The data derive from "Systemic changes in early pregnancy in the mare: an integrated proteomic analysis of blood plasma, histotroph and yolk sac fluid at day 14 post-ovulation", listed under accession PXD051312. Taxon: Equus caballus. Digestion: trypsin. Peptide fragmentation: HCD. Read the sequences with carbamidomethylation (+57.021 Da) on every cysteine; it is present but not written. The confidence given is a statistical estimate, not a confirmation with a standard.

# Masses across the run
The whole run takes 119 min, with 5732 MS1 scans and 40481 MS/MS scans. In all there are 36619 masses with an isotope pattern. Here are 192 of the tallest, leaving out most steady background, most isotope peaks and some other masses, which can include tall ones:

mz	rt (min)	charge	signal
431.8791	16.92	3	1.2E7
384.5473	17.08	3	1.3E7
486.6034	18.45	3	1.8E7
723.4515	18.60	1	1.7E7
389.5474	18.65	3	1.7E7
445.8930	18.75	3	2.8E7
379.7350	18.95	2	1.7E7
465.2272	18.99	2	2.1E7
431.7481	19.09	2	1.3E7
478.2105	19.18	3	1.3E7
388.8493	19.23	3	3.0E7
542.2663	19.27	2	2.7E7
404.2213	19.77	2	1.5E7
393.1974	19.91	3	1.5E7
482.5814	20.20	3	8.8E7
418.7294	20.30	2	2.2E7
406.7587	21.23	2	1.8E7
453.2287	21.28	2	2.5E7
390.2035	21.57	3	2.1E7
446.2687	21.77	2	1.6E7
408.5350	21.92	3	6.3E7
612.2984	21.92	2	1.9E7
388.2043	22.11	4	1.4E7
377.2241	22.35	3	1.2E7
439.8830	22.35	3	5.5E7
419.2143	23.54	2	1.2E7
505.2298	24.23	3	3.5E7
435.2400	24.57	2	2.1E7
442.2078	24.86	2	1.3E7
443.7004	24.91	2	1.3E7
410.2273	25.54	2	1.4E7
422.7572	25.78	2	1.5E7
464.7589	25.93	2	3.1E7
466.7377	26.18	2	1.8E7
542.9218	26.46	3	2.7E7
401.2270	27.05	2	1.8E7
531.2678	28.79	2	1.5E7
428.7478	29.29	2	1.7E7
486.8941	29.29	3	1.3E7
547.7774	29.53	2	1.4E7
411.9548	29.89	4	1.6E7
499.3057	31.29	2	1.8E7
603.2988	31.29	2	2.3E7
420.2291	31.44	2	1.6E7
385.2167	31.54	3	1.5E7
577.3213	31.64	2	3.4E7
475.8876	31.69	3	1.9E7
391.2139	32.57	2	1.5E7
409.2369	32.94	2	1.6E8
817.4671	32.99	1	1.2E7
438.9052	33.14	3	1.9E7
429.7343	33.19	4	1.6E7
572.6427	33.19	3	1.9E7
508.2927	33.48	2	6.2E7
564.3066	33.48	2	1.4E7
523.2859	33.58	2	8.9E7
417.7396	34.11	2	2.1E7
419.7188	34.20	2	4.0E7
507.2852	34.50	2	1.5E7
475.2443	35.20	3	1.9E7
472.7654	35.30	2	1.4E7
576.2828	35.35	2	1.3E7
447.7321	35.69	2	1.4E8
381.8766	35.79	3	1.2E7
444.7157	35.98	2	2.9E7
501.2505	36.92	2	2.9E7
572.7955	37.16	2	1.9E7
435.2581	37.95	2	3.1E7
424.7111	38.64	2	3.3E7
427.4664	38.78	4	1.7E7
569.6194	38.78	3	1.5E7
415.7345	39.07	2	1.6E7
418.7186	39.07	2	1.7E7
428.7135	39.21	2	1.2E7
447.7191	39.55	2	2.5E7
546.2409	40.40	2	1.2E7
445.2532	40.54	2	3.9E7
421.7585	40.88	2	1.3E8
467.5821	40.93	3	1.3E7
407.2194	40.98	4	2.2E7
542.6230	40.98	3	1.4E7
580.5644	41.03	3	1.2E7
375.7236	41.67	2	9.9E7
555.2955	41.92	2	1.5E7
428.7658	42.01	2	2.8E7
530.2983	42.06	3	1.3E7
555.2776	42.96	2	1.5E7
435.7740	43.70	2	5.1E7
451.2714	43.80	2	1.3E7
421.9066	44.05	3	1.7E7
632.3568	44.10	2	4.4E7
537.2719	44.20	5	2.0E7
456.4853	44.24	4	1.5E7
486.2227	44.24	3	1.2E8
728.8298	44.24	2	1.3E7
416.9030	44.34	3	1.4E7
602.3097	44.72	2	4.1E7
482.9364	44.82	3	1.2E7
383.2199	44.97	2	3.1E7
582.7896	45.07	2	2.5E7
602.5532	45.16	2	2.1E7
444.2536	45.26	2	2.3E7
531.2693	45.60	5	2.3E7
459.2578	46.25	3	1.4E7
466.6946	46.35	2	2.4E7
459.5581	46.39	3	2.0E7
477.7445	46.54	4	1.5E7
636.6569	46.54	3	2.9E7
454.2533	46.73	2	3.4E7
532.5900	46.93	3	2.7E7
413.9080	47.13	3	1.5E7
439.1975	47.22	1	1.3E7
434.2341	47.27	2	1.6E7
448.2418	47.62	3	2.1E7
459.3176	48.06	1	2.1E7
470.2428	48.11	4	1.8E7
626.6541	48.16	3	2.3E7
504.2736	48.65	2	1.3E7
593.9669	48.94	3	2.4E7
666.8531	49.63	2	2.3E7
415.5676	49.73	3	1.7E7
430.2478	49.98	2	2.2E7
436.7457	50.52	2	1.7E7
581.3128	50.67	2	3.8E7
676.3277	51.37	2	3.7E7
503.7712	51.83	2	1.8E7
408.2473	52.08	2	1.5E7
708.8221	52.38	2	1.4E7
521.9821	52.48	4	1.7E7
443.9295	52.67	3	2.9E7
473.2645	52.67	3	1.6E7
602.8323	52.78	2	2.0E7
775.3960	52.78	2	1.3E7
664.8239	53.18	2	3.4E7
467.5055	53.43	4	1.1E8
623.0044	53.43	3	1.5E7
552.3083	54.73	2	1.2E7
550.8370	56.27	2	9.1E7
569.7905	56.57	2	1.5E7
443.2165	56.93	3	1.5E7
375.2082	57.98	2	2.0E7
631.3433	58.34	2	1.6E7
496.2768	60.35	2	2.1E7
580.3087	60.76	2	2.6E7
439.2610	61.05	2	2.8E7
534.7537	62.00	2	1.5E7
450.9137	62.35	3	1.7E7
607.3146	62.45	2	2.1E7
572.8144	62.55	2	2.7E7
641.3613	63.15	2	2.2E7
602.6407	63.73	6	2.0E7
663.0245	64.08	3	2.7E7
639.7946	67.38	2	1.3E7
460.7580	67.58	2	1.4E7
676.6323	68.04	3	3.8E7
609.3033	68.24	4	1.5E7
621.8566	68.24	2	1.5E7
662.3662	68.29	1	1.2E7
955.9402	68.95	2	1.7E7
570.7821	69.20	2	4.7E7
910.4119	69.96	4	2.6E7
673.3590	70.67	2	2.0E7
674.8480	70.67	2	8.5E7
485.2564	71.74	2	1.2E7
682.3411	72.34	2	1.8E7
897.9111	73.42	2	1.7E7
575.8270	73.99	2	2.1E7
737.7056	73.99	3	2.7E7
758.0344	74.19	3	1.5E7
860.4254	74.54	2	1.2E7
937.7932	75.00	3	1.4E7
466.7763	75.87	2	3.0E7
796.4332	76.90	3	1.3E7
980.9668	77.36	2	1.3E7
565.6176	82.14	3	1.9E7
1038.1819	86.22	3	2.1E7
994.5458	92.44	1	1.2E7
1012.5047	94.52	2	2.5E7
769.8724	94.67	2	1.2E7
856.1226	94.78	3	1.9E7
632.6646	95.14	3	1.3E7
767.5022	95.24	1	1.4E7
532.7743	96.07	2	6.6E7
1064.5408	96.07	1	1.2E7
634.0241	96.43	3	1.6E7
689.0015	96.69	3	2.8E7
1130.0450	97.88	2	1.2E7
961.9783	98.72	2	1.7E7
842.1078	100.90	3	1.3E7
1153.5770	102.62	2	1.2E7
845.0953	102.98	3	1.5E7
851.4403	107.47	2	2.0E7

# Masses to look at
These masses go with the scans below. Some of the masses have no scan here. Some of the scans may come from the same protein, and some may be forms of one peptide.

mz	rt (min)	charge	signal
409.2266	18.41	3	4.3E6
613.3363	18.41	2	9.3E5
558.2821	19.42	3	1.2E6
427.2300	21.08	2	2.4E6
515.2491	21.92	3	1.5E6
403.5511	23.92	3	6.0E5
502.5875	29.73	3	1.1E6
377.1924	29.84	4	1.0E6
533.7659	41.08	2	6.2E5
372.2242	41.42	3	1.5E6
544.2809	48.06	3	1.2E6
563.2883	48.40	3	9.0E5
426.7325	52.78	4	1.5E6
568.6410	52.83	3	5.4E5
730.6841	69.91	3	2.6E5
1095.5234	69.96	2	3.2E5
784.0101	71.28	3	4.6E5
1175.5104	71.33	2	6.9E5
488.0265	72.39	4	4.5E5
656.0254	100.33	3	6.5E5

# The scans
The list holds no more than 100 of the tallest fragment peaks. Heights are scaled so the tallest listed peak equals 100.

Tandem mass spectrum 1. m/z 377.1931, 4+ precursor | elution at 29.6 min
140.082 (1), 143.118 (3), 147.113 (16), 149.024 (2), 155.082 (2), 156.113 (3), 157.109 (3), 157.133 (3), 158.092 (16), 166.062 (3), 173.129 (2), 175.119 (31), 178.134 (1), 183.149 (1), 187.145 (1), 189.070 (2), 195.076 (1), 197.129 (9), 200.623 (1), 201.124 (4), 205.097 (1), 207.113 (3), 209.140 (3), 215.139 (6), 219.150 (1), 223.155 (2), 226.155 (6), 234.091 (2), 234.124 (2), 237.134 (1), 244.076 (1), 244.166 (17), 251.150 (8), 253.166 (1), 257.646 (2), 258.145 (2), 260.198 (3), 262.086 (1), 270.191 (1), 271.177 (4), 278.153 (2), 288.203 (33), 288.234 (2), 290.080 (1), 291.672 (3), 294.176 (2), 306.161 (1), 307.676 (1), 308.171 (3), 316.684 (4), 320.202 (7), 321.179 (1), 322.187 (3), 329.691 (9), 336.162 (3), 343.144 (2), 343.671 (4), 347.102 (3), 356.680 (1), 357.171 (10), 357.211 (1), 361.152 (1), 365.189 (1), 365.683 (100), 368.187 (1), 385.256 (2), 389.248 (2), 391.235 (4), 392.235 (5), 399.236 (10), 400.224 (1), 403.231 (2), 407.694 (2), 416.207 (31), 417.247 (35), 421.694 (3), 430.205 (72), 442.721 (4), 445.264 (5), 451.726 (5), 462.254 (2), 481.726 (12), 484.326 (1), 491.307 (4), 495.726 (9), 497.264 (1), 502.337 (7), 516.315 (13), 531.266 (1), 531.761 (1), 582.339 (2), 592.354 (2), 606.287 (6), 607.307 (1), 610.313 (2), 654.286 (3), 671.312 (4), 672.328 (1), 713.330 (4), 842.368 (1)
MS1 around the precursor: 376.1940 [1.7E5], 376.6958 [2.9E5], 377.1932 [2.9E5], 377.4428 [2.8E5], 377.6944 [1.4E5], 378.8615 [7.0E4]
Sequence: RSRNTDEMVELR
Chance of being right: 99%
From: Heterogeneous nuclear ribonucleoprotein K (HNRNPK, F6Q4Q1)
Labelled peaks: 157.11 = y1-H2O; 158.09 = y1-NH3; 175.12 = y1; 200.62 = b3^2; 257.65 = b4^2; 270.19 = y2-H2O; 271.18 = y2-NH3; 288.20 = y2; 308.17 = b5^2; 356.68 = b6-H2O^2; 357.17 = b6-NH3^2; 365.68 = b6^2; 399.24 = y3-H2O; 400.22 = y3-NH3; 417.25 = y3; 421.69 = b7-NH3^2; 430.21 = b7^2; 495.73 = b8^2; 497.26 = b4-NH3; 516.32 = y4; 713.33 = b6-NH3; 842.37 = b7-NH3

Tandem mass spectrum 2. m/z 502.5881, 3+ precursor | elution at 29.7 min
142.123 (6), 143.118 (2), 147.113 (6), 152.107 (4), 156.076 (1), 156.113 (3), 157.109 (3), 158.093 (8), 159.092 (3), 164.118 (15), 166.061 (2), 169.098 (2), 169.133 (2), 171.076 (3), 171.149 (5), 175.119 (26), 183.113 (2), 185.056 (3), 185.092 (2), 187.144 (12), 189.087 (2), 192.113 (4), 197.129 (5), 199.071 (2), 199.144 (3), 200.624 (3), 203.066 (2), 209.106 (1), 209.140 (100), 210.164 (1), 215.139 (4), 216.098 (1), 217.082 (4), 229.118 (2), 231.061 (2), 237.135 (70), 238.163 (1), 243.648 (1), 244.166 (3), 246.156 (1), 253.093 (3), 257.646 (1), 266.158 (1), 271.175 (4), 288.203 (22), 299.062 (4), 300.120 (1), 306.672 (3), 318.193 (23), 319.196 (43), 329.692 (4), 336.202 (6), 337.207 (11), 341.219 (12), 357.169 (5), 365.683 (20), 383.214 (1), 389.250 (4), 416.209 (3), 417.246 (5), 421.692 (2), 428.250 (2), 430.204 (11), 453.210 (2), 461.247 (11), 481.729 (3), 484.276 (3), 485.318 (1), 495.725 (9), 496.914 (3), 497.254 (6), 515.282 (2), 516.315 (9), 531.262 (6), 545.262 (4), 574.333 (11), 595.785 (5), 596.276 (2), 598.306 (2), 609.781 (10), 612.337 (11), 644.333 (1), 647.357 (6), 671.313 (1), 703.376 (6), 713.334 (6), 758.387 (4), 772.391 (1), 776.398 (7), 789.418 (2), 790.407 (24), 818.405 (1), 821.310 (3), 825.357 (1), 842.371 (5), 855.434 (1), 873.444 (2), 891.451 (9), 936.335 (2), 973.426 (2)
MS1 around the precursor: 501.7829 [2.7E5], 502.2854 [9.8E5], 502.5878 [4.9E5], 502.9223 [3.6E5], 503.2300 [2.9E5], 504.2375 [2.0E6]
Same neutral mass as scan 1, in a different charge state and at about the same time. Recurring here: that scan's b4^2, b6^2, b7^2, b8^2, y1, y2, y3 and y4.
Sequence: RSRNTDEMVELR
Chance of being right: 99%
From: Heterogeneous nuclear ribonucleoprotein K (HNRNPK, F6Q4Q1)
Labelled peaks: 157.11 = y1-H2O; 158.09 = y1-NH3; 175.12 = y1; 192.11 = b3-NH3^2; 200.62 = b3^2; 257.65 = b4^2; 271.18 = y2-NH3; 288.20 = y2; 357.17 = b6-NH3^2; 365.68 = b6^2; 383.21 = b3-NH3; 417.25 = y3; 421.69 = b7-NH3^2; 430.20 = b7^2; 495.73 = b8^2; 496.91 = p-NH3^3; 497.25 = b4-NH3; 516.32 = y4; 545.26 = b9^2; 598.31 = b5-NH3; 609.78 = b10^2; 647.36 = y5; 713.33 = b6-NH3; 758.39 = y6-H2O; 776.40 = y6; 842.37 = b7-NH3; 973.43 = b8-NH3

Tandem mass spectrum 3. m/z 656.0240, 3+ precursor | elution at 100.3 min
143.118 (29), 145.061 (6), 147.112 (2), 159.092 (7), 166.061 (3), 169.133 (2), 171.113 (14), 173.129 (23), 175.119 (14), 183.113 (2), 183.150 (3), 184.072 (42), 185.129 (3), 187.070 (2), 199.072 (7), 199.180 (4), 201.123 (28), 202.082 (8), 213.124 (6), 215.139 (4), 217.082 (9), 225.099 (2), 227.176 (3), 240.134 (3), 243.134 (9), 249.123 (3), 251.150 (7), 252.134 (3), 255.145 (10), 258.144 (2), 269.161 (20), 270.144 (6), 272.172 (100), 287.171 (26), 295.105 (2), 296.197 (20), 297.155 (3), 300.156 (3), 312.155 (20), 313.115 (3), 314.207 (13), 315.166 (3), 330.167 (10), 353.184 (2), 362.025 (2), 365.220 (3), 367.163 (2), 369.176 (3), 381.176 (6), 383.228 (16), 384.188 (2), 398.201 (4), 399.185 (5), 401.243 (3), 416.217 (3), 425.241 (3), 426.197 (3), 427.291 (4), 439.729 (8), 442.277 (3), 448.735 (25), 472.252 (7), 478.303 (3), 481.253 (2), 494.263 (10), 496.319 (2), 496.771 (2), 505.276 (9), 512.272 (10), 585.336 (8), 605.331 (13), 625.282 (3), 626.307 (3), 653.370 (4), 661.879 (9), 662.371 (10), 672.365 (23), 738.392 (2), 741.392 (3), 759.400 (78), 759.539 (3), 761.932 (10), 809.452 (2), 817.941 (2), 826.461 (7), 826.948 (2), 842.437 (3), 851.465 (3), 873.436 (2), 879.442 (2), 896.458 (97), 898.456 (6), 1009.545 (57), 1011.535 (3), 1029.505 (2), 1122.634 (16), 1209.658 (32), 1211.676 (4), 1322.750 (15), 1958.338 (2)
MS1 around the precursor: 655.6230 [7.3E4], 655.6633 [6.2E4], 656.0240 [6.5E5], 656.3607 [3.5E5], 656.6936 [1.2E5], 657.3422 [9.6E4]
Sequence: GSGLESILSIIHSSLAEPR
Chance of being right: 99%
From: Fatty acid synthase (FASN, F7DDN1)
Labelled peaks: 143.12 = int GL-CO; 145.06 = b2; 171.11 = int GL; 173.13 = int SI-CO; 175.12 = y1; 183.11 = int SI-H2O; 184.07 = b3-H2O; 185.13 = int LA; 199.07 = int ES-H2O; 199.18 = int IL-CO; 201.12 = int SI; 202.08 = b3; 215.14 = int LE-CO; 217.08 = int ES; 225.10 = int HS; 227.18 = int IL; 240.13 = int SGL-H2O; 243.13 = int LE; 251.15 = int IH; 255.15 = y2-NH3; 258.14 = int SGL; 272.17 = y2; 287.17 = a4; 296.20 = int SIL-H2O; 297.16 = b4-H2O; 300.16 = int GLE; 312.16 = int LES-H2O; 314.21 = int SIL; 315.17 = b4; 330.17 = int LES; 384.19 = y3-NH3; 401.24 = int SILS; 426.20 = b5-H2O; 427.29 = int ILSI; 439.73 = y8-H2O^2; 448.74 = y8^2; 472.25 = y4; 505.28 = y9^2; 585.34 = y5; 605.33 = y11^2; 661.88 = y12^2; 672.37 = y6; 741.39 = y7-H2O; 759.40 = y7; 761.93 = y14^2; 817.94 = y15-NH3^2; 826.46 = y15^2; 896.46 = y8; 1009.55 = y9; 1122.63 = y10; 1209.66 = y11; 1322.75 = y12

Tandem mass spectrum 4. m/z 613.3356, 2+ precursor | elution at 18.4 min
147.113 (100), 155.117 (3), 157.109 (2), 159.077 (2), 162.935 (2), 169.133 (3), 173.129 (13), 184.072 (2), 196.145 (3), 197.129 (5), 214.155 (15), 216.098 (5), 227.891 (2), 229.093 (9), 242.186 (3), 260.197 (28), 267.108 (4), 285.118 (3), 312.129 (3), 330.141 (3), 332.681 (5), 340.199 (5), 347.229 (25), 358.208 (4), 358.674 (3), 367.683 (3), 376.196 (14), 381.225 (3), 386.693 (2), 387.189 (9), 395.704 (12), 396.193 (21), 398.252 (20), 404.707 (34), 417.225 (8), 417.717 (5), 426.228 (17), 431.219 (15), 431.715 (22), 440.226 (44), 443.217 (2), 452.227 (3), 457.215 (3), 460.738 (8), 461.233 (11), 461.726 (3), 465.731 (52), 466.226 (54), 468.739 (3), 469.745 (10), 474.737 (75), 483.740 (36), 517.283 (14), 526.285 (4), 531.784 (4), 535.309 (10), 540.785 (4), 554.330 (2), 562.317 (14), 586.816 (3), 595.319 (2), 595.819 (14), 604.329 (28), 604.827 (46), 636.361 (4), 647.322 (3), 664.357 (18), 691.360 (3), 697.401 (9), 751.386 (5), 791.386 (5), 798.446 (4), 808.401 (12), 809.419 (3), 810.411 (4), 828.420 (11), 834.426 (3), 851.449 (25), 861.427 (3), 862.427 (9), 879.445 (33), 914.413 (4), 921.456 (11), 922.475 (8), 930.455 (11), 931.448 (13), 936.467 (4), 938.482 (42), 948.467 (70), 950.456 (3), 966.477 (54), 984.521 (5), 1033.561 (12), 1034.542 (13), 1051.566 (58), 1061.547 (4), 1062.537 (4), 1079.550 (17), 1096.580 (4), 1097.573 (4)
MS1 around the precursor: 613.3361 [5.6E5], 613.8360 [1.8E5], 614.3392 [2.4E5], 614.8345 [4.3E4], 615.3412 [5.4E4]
Sequence: QIRHESGASIK
Chance of being right: 99%
From: Heterogeneous nuclear ribonucleoprotein K (HNRNPK, F6Q4Q1)
Labelled peaks: 147.11 = y1; 159.08 = int AS; 214.16 = a2; 216.10 = int SGA; 242.19 = y2-H2O; 260.20 = y2; 267.11 = int HE; 332.68 = b5^2; 347.23 = y3; 367.68 = b6-NH3^2; 376.20 = b6^2; 381.23 = b3-NH3; 395.70 = b7-H2O^2; 396.19 = b7-NH3^2; 398.25 = b3; 404.71 = b7^2; 431.22 = b8-H2O^2; 431.72 = b8-NH3^2; 440.23 = b8^2; 474.74 = b9-H2O^2; 483.74 = b9^2; 535.31 = b4; 562.32 = y6; 604.33 = p-H2O^2; 604.83 = p-NH3^2; 636.36 = a5; 647.32 = b5-NH3; 664.36 = b5; 691.36 = y7; 751.39 = b6; 791.39 = b7-NH3; 808.40 = b7; 810.41 = y8-H2O; 828.42 = y8; 851.45 = a8; 861.43 = b8-H2O; 862.43 = b8-NH3; 879.45 = b8; 938.48 = a9; 948.47 = b9-H2O; 966.48 = b9; 984.52 = y9; 1051.57 = a10; 1061.55 = b10-H2O; 1062.54 = b10-NH3; 1079.55 = b10

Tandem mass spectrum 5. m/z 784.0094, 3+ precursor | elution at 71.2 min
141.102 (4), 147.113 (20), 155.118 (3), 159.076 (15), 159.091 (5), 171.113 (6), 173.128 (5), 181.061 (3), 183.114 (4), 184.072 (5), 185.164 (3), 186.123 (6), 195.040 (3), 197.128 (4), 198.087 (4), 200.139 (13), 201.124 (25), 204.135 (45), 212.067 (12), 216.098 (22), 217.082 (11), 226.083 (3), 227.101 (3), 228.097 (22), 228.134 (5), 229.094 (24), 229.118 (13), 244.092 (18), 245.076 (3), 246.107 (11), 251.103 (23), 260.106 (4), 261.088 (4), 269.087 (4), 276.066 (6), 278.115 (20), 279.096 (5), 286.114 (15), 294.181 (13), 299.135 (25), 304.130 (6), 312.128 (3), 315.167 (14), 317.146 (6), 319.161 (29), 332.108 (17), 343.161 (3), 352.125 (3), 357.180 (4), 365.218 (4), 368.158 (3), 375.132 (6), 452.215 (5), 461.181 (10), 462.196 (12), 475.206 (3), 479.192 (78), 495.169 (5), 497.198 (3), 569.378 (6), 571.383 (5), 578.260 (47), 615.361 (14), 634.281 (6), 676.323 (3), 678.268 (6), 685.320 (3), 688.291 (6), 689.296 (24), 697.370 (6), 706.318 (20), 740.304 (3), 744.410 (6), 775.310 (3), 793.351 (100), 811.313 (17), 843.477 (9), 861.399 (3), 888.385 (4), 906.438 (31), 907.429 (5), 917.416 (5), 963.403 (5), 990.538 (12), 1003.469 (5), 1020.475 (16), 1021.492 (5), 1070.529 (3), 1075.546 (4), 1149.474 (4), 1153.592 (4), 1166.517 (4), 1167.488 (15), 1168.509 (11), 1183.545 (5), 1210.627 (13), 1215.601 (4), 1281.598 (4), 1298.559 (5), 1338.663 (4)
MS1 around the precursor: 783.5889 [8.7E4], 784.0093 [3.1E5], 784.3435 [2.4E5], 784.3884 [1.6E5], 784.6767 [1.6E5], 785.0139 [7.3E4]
Sequence: TGSAYSEDLGADYNLSQVCDGK
Chance of being right: 99%
From: Fatty acid synthase (FASN, F7DDN1)
Labelled peaks: 147.11 = y1; 159.08 = b2; 171.11 = int LG; 173.13 = int LS-CO; 183.11 = int LS-H2O; 186.12 = y2-H2O; 198.09 = int SQ-H2O; 200.14 = int NL-CO; 201.12 = int LS; 204.14 = y2; 216.10 = int SQ; 217.08 = int SE; 228.10 = b3-H2O; 228.13 = int NL; 229.12 = int DL; 244.09 = int GAD; 245.08 = int ED; 246.11 = b3; 251.10 = int YS; 260.11 = int VC; 276.07 = int CD; 278.12 = int YN; 279.10 = int DY; 299.14 = b4-H2O; 315.17 = int NLS; 317.15 = b4; 319.16 = y3; 332.11 = int SED; 357.18 = int DLGA; 375.13 = int VCD; 461.18 = y4-H2O; 462.20 = b5-H2O; 479.19 = y4; 495.17 = int YSED; 578.26 = y5; 678.27 = b7-H2O; 689.30 = y6-NH3; 706.32 = y6; 793.35 = y7; 811.31 = b8; 906.44 = y8; 963.40 = b10-H2O; 1020.48 = y9; 1149.47 = b12-H2O; 1166.52 = y10-NH3; 1167.49 = b12; 1183.55 = y10; 1298.56 = y11

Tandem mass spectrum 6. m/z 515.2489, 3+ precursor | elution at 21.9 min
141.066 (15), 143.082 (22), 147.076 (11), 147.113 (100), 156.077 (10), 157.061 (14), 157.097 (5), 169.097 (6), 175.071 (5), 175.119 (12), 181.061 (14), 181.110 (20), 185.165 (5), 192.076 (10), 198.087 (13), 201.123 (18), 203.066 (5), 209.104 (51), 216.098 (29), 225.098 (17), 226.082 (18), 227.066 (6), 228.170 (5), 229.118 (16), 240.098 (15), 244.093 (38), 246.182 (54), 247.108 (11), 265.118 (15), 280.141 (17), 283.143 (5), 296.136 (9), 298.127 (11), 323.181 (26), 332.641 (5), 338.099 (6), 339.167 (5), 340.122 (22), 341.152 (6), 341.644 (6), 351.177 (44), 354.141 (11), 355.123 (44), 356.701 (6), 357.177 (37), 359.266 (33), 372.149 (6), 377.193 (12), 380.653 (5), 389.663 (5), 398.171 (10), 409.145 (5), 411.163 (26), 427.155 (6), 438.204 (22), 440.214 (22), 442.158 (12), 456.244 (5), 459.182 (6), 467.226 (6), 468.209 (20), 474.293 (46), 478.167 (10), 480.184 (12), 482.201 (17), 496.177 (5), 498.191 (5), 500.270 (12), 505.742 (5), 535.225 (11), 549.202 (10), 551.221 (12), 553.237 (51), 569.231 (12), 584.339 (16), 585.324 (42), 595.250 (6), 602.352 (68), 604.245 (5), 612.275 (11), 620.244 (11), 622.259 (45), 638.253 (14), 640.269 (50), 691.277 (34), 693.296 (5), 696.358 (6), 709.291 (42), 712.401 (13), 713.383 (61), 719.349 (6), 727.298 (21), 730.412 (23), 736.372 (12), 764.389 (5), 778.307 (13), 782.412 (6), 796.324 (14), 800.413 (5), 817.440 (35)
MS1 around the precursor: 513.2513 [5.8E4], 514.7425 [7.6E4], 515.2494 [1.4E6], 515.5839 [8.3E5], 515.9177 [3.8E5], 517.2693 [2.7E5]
Sequence: AAAHSDSSSQQDLVK
Chance of being right: 99%
From: Fatty acid synthase (FASN, F7DDN1)
Labelled peaks: 143.08 = b2; 147.08 = int SS-CO; 147.11 = y1; 157.06 = int SS-H2O; 175.07 = int SS; 181.11 = int AH-CO; 198.09 = int SQ-H2O; 201.12 = int DL-CO; 203.07 = int SD; 209.10 = int AH; 216.10 = int SQ; 225.10 = int HS; 228.17 = y2-H2O; 229.12 = int DL; 244.09 = int QD; 246.18 = y2; 280.14 = int AAH; 296.14 = int AHS; 323.18 = a4; 351.18 = b4; 356.70 = y6-H2O^2; 357.18 = int QDL; 359.27 = y3; 372.15 = int QQD; 411.16 = int AHSD; 427.16 = int HSDS; 456.24 = int QDLV; 459.18 = int SQQD; 474.29 = y4; 535.23 = b6-H2O; 553.24 = b6; 584.34 = y5-H2O; 585.32 = y5-NH3; 602.35 = y5; 612.28 = a7; 622.26 = b7-H2O; 640.27 = b7; 709.29 = b8-H2O; 712.40 = y6-H2O; 713.38 = y6-NH3; 727.30 = b8; 730.41 = y6; 796.32 = b9-H2O; 800.41 = y7-NH3; 817.44 = y7

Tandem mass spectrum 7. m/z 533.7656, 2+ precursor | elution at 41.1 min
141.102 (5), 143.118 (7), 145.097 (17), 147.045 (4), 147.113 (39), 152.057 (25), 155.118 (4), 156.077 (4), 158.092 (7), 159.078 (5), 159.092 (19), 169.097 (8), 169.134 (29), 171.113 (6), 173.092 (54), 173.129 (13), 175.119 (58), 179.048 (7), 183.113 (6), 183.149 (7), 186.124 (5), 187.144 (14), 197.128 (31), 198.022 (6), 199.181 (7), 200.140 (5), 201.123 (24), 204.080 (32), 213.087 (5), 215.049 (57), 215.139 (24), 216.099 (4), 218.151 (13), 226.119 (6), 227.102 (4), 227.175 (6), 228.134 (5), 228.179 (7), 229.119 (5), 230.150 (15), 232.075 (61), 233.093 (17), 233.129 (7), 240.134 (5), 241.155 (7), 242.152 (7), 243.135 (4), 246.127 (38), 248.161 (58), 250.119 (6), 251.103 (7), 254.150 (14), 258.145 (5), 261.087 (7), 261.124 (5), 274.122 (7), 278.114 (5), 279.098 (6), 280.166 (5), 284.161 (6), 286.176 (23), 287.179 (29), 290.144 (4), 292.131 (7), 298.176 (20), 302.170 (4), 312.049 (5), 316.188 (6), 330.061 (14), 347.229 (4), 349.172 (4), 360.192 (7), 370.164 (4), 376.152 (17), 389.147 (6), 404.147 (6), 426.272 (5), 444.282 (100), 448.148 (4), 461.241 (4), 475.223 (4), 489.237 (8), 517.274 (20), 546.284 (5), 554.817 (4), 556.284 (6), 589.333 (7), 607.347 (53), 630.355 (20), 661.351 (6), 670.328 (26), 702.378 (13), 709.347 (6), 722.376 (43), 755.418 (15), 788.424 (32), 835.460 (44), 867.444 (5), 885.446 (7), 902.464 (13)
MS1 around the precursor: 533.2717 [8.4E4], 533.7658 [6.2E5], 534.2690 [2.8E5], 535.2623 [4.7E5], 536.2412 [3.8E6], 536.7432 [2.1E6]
Sequence: ACLDYPVTK
Chance of being right: 99%
From: PTTG1 interacting protein (A0A9L0SP47)
Labelled peaks: 147.11 = y1; 204.08 = a2; 230.15 = y2-H2O; 232.08 = b2; 248.16 = y2; 280.17 = int PVT-H2O; 298.18 = int PVT; 347.23 = y3; 360.19 = int YPV; 376.15 = int DYP; 389.15 = int CLD; 426.27 = y4-H2O; 444.28 = y4; 461.24 = int YPVT; 475.22 = int DYPV; 489.24 = y8-H2O^2; 589.33 = y5-H2O; 607.35 = y5; 722.38 = y6; 835.46 = y7

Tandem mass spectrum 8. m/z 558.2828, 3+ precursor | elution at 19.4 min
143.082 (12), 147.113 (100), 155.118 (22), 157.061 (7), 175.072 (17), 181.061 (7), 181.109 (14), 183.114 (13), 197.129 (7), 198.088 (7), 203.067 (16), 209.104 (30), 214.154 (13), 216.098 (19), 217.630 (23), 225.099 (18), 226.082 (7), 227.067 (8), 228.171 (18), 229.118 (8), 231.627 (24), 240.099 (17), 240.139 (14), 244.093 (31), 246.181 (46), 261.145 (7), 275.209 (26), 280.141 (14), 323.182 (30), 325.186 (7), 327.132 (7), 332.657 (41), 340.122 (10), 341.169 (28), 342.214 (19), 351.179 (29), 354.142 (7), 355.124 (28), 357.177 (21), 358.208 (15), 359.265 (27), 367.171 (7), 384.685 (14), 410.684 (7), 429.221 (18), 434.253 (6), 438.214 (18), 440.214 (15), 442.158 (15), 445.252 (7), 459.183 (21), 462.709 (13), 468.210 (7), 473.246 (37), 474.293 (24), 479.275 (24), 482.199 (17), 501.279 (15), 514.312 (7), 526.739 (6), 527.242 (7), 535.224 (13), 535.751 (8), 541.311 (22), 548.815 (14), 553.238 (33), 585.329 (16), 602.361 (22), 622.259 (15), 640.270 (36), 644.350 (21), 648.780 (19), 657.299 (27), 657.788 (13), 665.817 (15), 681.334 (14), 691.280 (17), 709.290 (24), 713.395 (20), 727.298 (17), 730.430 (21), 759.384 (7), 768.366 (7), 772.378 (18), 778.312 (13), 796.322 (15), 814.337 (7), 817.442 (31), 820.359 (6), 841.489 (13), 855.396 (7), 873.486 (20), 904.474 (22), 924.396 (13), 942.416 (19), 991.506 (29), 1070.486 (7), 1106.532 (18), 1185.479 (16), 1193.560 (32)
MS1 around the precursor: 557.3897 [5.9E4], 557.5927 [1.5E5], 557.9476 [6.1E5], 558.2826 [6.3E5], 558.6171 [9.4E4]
Sequence: KAAAHSDSSSQQDLVK at M+1
Chance of being right: 99%
From: Fatty acid synthase (FASN, F7DDN1)
Labelled peaks: 143.08 = int AA; 147.11 = y1; 157.06 = int SS-H2O; 175.07 = int SS; 181.11 = int AH-CO; 183.11 = b2-NH3; 198.09 = int SQ-H2O; 203.07 = int SD; 209.10 = int AH; 216.10 = int SQ; 225.10 = int HS; 228.17 = y2-H2O; 229.12 = int DL; 231.63 = b5-NH3^2; 240.14 = b5^2; 244.09 = int QD; 246.18 = y2; 280.14 = int AAH; 325.19 = b4-NH3; 332.66 = b7-NH3^2; 341.17 = b7^2; 342.21 = b4; 351.18 = int AAAH; 357.18 = int QDL; 359.27 = y3; 367.17 = int AAHS; 384.69 = b8^2; 459.18 = int SQQD; 462.71 = b10-H2O^2; 474.29 = y4; 479.28 = b5; 526.74 = b11-H2O^2; 527.24 = b11-NH3^2; 535.75 = b11^2; 585.33 = y5-NH3; 648.78 = b13-NH3^2; 657.30 = b13^2; 665.82 = y12^2; 681.33 = b7; 768.37 = b8; 772.38 = y15^2; 817.44 = y7; 855.40 = b9; 904.47 = y8; 942.42 = b10; 991.51 = y9; 1070.49 = b11; 1106.53 = y10; 1193.56 = y11

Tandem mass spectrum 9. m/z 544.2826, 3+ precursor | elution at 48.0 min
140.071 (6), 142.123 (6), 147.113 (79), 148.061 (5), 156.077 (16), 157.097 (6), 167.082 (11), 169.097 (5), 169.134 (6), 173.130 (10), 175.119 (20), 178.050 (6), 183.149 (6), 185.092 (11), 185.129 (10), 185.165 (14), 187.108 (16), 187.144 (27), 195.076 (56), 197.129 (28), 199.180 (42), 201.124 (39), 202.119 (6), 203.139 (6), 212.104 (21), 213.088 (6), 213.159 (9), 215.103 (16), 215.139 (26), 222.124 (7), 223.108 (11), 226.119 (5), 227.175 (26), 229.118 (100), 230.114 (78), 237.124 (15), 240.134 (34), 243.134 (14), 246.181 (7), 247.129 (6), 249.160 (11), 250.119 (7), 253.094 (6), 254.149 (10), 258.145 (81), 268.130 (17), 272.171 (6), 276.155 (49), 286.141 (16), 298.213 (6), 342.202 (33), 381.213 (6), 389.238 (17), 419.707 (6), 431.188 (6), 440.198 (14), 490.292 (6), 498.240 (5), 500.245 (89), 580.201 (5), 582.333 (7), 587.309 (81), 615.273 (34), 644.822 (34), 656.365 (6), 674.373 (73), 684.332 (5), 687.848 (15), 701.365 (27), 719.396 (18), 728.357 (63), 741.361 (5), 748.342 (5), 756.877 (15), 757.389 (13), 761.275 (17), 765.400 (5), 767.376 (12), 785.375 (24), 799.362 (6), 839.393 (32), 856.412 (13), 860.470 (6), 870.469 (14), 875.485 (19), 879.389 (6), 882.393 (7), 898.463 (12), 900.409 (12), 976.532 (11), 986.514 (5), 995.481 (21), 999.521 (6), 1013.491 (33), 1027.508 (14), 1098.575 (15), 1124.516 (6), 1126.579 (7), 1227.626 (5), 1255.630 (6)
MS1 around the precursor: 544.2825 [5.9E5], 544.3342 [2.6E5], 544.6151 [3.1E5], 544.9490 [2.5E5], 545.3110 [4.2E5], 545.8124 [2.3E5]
Sequence: TQIDLRDDPSTIEK
Chance of being right: 99%
From: Cell division control protein 42 homolog (CDC42, A0A9L0SM89)
Labelled peaks: 147.11 = y1; 202.12 = a2; 212.10 = b2-H2O; 213.09 = b2-NH3; 230.11 = b2; 258.15 = y2-H2O; 268.13 = int PST-H2O; 276.16 = y2; 286.14 = int PST; 342.20 = int IDL; 389.24 = y3; 490.29 = y4; 500.25 = int DLRD; 587.31 = y10^2; 644.82 = y11^2; 656.37 = y6-H2O; 674.37 = y6; 701.37 = y12^2; 756.88 = y13-NH3^2; 765.40 = y13^2; 1124.52 = b10-NH3

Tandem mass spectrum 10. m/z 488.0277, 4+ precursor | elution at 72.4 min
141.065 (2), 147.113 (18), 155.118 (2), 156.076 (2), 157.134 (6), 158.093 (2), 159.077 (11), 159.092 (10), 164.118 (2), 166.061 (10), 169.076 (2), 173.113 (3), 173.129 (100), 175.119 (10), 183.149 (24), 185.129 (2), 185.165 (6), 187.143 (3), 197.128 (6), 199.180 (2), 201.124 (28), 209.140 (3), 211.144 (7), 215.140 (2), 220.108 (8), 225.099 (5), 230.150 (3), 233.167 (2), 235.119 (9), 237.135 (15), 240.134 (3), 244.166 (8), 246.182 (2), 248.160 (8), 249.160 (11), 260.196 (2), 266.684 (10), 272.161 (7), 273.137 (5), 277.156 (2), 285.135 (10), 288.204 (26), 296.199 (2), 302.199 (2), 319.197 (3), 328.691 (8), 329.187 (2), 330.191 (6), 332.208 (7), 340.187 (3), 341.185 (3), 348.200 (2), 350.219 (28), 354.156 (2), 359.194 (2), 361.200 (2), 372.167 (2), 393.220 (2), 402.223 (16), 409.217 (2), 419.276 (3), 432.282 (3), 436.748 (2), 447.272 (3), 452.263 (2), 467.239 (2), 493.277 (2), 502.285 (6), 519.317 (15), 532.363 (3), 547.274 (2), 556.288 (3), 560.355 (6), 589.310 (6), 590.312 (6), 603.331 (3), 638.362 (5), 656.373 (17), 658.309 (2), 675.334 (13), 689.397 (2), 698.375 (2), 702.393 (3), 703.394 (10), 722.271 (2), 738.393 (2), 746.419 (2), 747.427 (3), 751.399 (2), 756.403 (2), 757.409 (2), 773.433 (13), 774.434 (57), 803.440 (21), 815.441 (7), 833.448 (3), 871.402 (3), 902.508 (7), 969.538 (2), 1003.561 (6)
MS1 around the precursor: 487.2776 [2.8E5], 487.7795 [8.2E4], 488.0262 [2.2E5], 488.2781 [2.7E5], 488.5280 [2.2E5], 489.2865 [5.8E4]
Sequence: LVHPIEGSITVFHSLATK
Chance of being right: 99%
From: Fatty acid synthase (FASN, F7DDN1)
Labelled peaks: 147.11 = y1; 185.17 = a2; 230.15 = y2-H2O; 248.16 = y2; 272.16 = int SLA; 319.20 = y3; 328.69 = y6^2; 332.21 = b3-H2O; 340.19 = int PIE; 348.20 = int HPI; 350.22 = b3; 354.16 = int FHS-H2O; 359.19 = int GSIT; 372.17 = int FHS; 393.22 = y7-H2O^2; 402.22 = y7^2; 409.22 = int HSLA; 419.28 = a4; 432.28 = y4; 447.27 = b4; 493.28 = y9-H2O^2; 502.29 = y9^2; 519.32 = y5; 532.36 = a5; 560.36 = b5; 638.36 = y6-H2O; 656.37 = y6; 689.40 = b6; 746.42 = b7; 803.44 = y7; 815.44 = b8-H2O; 833.45 = b8; 902.51 = y8; 1003.56 = y9

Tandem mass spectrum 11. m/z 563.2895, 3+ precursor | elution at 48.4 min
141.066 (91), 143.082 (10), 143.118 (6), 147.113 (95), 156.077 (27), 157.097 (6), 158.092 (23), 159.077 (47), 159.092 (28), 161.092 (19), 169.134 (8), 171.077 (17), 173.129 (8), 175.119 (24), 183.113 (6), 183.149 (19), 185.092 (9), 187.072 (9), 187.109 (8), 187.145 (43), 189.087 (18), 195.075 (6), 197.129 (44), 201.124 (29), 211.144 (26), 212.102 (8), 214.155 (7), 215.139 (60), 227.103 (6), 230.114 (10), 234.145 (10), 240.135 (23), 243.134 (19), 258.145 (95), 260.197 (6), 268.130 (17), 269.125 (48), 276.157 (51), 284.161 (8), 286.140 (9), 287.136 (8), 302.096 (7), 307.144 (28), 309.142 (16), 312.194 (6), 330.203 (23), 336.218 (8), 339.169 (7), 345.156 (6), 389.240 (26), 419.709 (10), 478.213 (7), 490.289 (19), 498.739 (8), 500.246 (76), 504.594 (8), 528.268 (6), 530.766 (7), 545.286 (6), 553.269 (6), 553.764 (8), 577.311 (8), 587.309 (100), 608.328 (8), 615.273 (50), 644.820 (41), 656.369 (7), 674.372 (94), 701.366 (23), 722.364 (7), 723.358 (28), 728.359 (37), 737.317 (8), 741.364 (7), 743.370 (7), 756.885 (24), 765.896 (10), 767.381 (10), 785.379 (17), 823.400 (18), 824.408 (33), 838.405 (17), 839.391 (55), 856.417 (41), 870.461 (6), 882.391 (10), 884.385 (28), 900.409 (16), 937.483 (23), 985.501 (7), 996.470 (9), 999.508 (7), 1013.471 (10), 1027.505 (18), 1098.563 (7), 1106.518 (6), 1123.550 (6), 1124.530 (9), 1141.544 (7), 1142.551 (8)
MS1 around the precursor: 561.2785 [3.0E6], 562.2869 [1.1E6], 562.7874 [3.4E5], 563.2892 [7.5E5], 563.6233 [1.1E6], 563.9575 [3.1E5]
Relative to scan 9, this peptide measures about 57.02 Da heavier. Recurring here: scan 9's y1, y2, y3, y4, y6, y10^2, y11^2 and y12^2. Shifted by that mass: scan 9's b2 to 287.14 (b3 here).
Sequence: GTQIDLRDDPSTIEK
Chance of being right: 99%
From: Cell division control protein 42 homolog (CDC42, A0A9L0SM89)
Labelled peaks: 141.07 = b2-H2O; 147.11 = y1; 159.08 = b2; 258.15 = y2-H2O; 268.13 = int PST-H2O; 269.13 = b3-H2O; 276.16 = y2; 286.14 = int PST; 287.14 = b3; 389.24 = y3; 490.29 = y4; 498.74 = b9-H2O^2; 500.25 = int DLRD; 528.27 = int PSTIE; 530.77 = y9^2; 587.31 = y10^2; 644.82 = y11^2; 674.37 = y6; 701.37 = y12^2; 756.89 = y13-NH3^2; 996.47 = b9-H2O

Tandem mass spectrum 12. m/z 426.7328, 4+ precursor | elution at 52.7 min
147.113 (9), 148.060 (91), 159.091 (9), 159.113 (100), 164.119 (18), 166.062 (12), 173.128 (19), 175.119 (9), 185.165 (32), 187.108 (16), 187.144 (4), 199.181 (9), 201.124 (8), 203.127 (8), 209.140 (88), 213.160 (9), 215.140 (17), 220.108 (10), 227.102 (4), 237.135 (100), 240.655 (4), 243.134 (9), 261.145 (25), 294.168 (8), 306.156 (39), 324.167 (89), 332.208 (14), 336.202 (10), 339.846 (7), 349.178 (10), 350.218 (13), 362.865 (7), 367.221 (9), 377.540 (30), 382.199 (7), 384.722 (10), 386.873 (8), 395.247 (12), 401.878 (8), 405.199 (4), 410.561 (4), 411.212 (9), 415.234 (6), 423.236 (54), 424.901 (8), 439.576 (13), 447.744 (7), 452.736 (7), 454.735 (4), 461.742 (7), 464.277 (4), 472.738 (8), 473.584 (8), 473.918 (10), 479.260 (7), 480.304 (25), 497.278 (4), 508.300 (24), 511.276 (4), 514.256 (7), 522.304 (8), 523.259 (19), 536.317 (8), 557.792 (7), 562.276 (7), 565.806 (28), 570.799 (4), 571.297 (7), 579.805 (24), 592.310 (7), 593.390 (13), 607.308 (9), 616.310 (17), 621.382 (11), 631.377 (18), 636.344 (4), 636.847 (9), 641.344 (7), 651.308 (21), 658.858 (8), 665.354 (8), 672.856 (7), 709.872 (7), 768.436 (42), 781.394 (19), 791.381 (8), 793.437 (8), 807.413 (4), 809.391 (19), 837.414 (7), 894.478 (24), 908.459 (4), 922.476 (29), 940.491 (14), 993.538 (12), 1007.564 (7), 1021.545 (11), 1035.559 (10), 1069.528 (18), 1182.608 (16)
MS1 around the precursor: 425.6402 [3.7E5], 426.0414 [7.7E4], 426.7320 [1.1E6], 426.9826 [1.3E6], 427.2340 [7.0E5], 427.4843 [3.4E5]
Sequence: VSVHVIEGDHRTLLE
Chance of being right: 99%
From: Fatty acid synthase (FASN, F7DDN1)
Labelled peaks: 148.06 = y1; 159.11 = a2; 187.11 = b2; 243.13 = y2-H2O; 261.15 = y2; 306.16 = int SVH-H2O; 324.17 = int SVH; 336.20 = int VHV; 350.22 = int HVI; 384.72 = y6^2; 423.24 = b4; 461.74 = y8-H2O^2; 473.58 = y12^3; 473.92 = y12^3 isotope; 479.26 = int HVIE; 508.30 = int HRTL; 522.30 = b5; 631.38 = y5; 641.34 = y11^2; 709.87 = y12^2; 768.44 = y6; 922.48 = y8-H2O; 940.49 = y8; 1069.53 = y9; 1182.61 = y10

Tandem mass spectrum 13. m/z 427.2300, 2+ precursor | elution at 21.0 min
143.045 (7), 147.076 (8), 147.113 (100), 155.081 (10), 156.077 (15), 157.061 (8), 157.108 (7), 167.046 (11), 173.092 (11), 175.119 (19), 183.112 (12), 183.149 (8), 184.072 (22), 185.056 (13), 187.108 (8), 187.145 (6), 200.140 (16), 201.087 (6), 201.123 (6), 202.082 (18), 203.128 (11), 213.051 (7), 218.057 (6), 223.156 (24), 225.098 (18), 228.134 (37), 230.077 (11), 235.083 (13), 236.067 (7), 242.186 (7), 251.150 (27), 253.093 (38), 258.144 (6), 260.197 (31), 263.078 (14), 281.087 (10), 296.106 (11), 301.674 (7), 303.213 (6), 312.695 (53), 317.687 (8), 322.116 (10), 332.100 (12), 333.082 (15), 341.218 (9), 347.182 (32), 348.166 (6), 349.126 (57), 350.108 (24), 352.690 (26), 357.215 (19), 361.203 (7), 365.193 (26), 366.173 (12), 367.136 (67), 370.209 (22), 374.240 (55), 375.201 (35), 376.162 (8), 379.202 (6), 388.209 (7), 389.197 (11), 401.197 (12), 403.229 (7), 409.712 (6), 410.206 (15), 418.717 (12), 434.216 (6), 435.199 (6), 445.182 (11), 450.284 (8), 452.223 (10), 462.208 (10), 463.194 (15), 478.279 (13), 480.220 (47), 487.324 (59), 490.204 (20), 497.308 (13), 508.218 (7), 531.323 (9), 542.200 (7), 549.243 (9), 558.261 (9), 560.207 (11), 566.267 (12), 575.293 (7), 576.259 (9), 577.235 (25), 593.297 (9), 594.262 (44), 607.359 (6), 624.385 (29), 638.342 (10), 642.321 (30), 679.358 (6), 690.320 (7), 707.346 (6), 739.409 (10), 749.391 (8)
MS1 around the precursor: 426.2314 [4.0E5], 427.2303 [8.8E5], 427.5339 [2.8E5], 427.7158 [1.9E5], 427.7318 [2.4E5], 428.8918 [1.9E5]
Sequence: GLGDHNLK
Chance of being right: 70%
Could also be: something else, probability 30%
From: a variant or close relative of Protein phosphatase, Mg2+/Mn2+ dependent 1H (PPM1H, A0A9L0S2J4), if the peptide is right
Labelled peaks: 147.11 = y1; 200.14 = a3; 228.13 = b3; 242.19 = y2-H2O; 260.20 = y2; 357.22 = y3-NH3; 365.19 = int HNL; 367.14 = int DHN; 374.24 = y3; 418.72 = p-NH3^2; 452.22 = a5; 462.21 = b5-H2O; 480.22 = b5; 566.27 = a6; 577.24 = b6-NH3; 594.26 = b6; 690.32 = b7-NH3; 707.35 = b7

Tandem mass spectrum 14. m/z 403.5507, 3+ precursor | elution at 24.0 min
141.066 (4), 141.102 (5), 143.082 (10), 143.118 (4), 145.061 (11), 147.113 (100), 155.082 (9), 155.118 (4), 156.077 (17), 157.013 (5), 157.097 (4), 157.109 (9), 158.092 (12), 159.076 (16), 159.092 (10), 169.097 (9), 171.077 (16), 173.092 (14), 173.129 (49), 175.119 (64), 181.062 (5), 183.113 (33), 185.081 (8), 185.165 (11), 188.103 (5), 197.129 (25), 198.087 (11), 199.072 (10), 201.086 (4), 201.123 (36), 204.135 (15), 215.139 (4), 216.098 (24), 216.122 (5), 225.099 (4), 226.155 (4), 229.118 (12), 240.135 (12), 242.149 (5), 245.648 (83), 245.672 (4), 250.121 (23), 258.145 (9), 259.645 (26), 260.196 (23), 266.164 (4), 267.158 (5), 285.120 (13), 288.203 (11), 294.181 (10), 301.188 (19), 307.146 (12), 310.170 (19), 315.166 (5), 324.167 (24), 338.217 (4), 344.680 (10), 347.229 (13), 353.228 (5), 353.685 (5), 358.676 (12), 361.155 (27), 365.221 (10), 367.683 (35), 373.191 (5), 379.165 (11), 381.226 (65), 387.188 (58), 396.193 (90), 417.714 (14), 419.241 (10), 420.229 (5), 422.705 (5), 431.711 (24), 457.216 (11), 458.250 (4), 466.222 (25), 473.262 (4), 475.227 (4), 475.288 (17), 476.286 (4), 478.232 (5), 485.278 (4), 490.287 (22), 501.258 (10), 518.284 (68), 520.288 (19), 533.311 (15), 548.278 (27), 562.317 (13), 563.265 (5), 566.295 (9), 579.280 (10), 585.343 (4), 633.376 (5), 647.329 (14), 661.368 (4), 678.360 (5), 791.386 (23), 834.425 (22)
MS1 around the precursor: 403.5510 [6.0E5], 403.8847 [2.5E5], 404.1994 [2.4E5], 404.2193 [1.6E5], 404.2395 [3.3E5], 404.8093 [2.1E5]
Relative to scan 4, this peptide measures about 17.03 Da lighter. Recurring here: that scan's y1, y2, y3 and y6. Moved by the same mass, divided by the ion's charge: that scan's b3 to 381.23, b4 to 518.28, b5 to 647.33, b5^2 to 324.17, b6^2 to 367.68.
Sequence: [Gln->pyro-Glu]-QIRHESGASIK
Chance of being right: 99%
From: Heterogeneous nuclear ribonucleoprotein K (HNRNPK, F6Q4Q1)
Labelled peaks: 141.07 = int AS-H2O; 145.06 = int SG; 147.11 = y1; 159.08 = int AS; 197.13 = a2; 198.09 = int SGA-H2O; 201.12 = y4-NH3^2; 216.10 = int SGA; 259.65 = b4^2; 260.20 = y2; 315.17 = b5-H2O^2; 324.17 = b5^2; 347.23 = y3; 353.23 = a3; 358.68 = b6-H2O^2; 367.68 = b6^2; 381.23 = b3; 387.19 = b7-H2O^2; 396.19 = b7^2; 422.71 = b8-H2O^2; 431.71 = b8^2; 466.22 = b9-H2O^2; 475.23 = b9^2; 475.29 = y5; 490.29 = a4; 501.26 = b4-NH3; 518.28 = b4; 562.32 = y6; 647.33 = b5; 791.39 = b7

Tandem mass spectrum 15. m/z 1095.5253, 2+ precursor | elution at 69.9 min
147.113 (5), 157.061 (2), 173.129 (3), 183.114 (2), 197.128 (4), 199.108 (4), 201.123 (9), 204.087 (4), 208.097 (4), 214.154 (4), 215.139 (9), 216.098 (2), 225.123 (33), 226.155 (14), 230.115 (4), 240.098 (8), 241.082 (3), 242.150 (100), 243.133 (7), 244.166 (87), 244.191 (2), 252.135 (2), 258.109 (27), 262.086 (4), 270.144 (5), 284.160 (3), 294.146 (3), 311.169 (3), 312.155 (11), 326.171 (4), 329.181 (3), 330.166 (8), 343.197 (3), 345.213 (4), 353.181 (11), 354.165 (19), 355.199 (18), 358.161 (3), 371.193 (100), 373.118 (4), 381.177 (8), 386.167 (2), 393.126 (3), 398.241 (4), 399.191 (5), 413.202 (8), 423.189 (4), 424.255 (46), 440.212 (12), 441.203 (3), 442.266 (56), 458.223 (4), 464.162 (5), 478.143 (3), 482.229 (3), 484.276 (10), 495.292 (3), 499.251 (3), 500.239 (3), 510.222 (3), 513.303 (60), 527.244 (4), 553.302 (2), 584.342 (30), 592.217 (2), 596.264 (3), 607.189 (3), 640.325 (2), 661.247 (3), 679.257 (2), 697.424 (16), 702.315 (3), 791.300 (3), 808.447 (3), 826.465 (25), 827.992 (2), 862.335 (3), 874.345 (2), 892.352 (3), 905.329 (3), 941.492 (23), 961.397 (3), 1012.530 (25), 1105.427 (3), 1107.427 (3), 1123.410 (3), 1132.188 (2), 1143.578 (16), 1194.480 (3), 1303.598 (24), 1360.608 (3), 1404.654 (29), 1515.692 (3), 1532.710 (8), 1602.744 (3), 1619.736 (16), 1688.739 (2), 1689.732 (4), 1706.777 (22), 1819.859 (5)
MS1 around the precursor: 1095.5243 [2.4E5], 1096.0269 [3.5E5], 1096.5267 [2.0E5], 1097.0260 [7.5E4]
Sequence: LQELSSQTCMADELAAPTPK
Chance of being right: 99%
From: Fatty acid synthase (FASN, F7DDN1)
Labelled peaks: 147.11 = y1; 173.13 = int LS-CO; 183.11 = int LS-H2O; 199.11 = int PT; 201.12 = int LS; 214.15 = a2; 215.14 = int EL-CO; 216.10 = int SQ; 225.12 = b2-NH3; 226.16 = y2-H2O; 230.12 = int QT; 240.10 = int QE-H2O; 242.15 = b2; 243.13 = int EL; 244.17 = y2; 252.14 = int APT-H2O; 258.11 = int QE; 262.09 = int TC; 270.14 = int APT; 312.16 = int ELS-H2O; 330.17 = int ELS; 343.20 = a3; 345.21 = y3; 353.18 = b3-H2O; 354.17 = b3-NH3; 358.16 = int DEL; 371.19 = b3; 393.13 = int TCM; 424.26 = y4-H2O; 442.27 = y4; 458.22 = int QELS; 464.16 = int TCMA; 478.14 = int CMAD; 484.28 = b4; 495.29 = y5-H2O; 513.30 = y5; 553.30 = b5-H2O; 584.34 = y6; 640.33 = b6-H2O; 697.42 = y7; 826.47 = y8; 941.49 = y9; 1012.53 = y10; 1143.58 = y11; 1303.60 = y12; 1404.65 = y13; 1515.69 = y14-NH3; 1532.71 = y14; 1619.74 = y15; 1689.73 = y16-NH3; 1706.78 = y16; 1819.86 = y17

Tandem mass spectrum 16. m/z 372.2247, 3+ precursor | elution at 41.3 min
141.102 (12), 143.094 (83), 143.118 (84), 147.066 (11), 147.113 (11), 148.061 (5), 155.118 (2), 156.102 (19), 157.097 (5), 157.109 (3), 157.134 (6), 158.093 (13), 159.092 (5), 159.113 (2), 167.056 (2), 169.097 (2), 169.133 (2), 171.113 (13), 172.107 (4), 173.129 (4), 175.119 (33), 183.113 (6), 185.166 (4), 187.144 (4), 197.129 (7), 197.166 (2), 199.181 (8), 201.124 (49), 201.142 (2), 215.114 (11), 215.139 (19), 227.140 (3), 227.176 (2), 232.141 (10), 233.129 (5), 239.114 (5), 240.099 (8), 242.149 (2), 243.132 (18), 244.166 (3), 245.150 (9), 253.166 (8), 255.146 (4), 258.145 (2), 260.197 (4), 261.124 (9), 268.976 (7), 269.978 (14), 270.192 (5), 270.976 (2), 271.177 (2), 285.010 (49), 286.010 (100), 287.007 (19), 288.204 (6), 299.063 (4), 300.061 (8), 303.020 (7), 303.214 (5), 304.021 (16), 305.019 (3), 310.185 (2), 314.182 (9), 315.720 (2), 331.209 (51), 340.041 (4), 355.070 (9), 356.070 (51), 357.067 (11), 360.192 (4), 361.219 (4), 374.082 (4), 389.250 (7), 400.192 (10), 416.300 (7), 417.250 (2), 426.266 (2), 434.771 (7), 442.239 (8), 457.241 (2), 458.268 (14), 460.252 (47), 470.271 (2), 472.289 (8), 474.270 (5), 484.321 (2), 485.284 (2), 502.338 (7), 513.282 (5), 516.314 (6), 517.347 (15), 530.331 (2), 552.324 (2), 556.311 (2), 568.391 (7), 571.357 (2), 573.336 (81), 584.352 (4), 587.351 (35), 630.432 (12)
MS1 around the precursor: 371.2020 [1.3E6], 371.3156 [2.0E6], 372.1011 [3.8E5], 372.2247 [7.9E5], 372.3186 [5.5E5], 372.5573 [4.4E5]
Sequence: DIQQLTLRK
Chance of being right: 90%
From: Fatty acid synthase (FASN, F7DDN1)
Labelled peaks: 147.11 = y1; 201.12 = a2; 303.21 = y2; 315.72 = y5^2; 416.30 = y3; 434.77 = y7-H2O^2; 517.35 = y4; 630.43 = y5

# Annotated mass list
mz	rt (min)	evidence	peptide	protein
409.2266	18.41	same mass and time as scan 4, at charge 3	QIRHESGASIK	HNRNPK
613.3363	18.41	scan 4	QIRHESGASIK	HNRNPK
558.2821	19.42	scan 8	KAAAHSDSSSQQDLVK at M+1	FASN
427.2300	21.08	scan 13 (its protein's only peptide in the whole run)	GLGDHNLK (uncertain)	a variant or close relative of PPM1H, if the peptide is right (rests on one peptide)
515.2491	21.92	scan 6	AAAHSDSSSQQDLVK	FASN
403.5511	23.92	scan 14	[Gln->pyro-Glu]-QIRHESGASIK	HNRNPK
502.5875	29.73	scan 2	RSRNTDEMVELR	HNRNPK
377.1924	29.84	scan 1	RSRNTDEMVELR	HNRNPK
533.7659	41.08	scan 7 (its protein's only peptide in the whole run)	ACLDYPVTK	PTTG1 interacting protein (A0A9L0SP47) (rests on one peptide)
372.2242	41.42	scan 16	DIQQLTLRK	FASN
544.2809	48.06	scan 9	TQIDLRDDPSTIEK	CDC42
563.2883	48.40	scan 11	GTQIDLRDDPSTIEK	CDC42
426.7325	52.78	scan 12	VSVHVIEGDHRTLLE	FASN
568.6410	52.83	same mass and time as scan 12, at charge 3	VSVHVIEGDHRTLLE	FASN
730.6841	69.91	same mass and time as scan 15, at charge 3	LQELSSQTCMADELAAPTPK	FASN
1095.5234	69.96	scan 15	LQELSSQTCMADELAAPTPK	FASN
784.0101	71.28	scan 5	TGSAYSEDLGADYNLSQVCDGK	FASN
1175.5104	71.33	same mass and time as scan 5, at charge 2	TGSAYSEDLGADYNLSQVCDGK	FASN
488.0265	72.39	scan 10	LVHPIEGSITVFHSLATK	FASN
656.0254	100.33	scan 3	GSGLESILSIIHSSLAEPR	FASN

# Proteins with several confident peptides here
- Scans 1, 2, 4 and 14: 2 peptides of Heterogeneous nuclear ribonucleoprotein K (HNRNPK, F6Q4Q1). These scans cover residues 35-46 and 412-422 of its 464 residues.
- Scans 3, 5, 6, 8, 10, 12, 15 and 16: 8 peptides of Fatty acid synthase (FASN, F7DDN1). These scans cover residues 2197-2212, 2261-2289, 2329-2346 and 2533-2588 of its 2594 residues.
- Scans 9 and 11: 2 peptides of Cell division control protein 42 homolog (CDC42, A0A9L0SM89). These scans cover residues 114-128 of its 218 residues.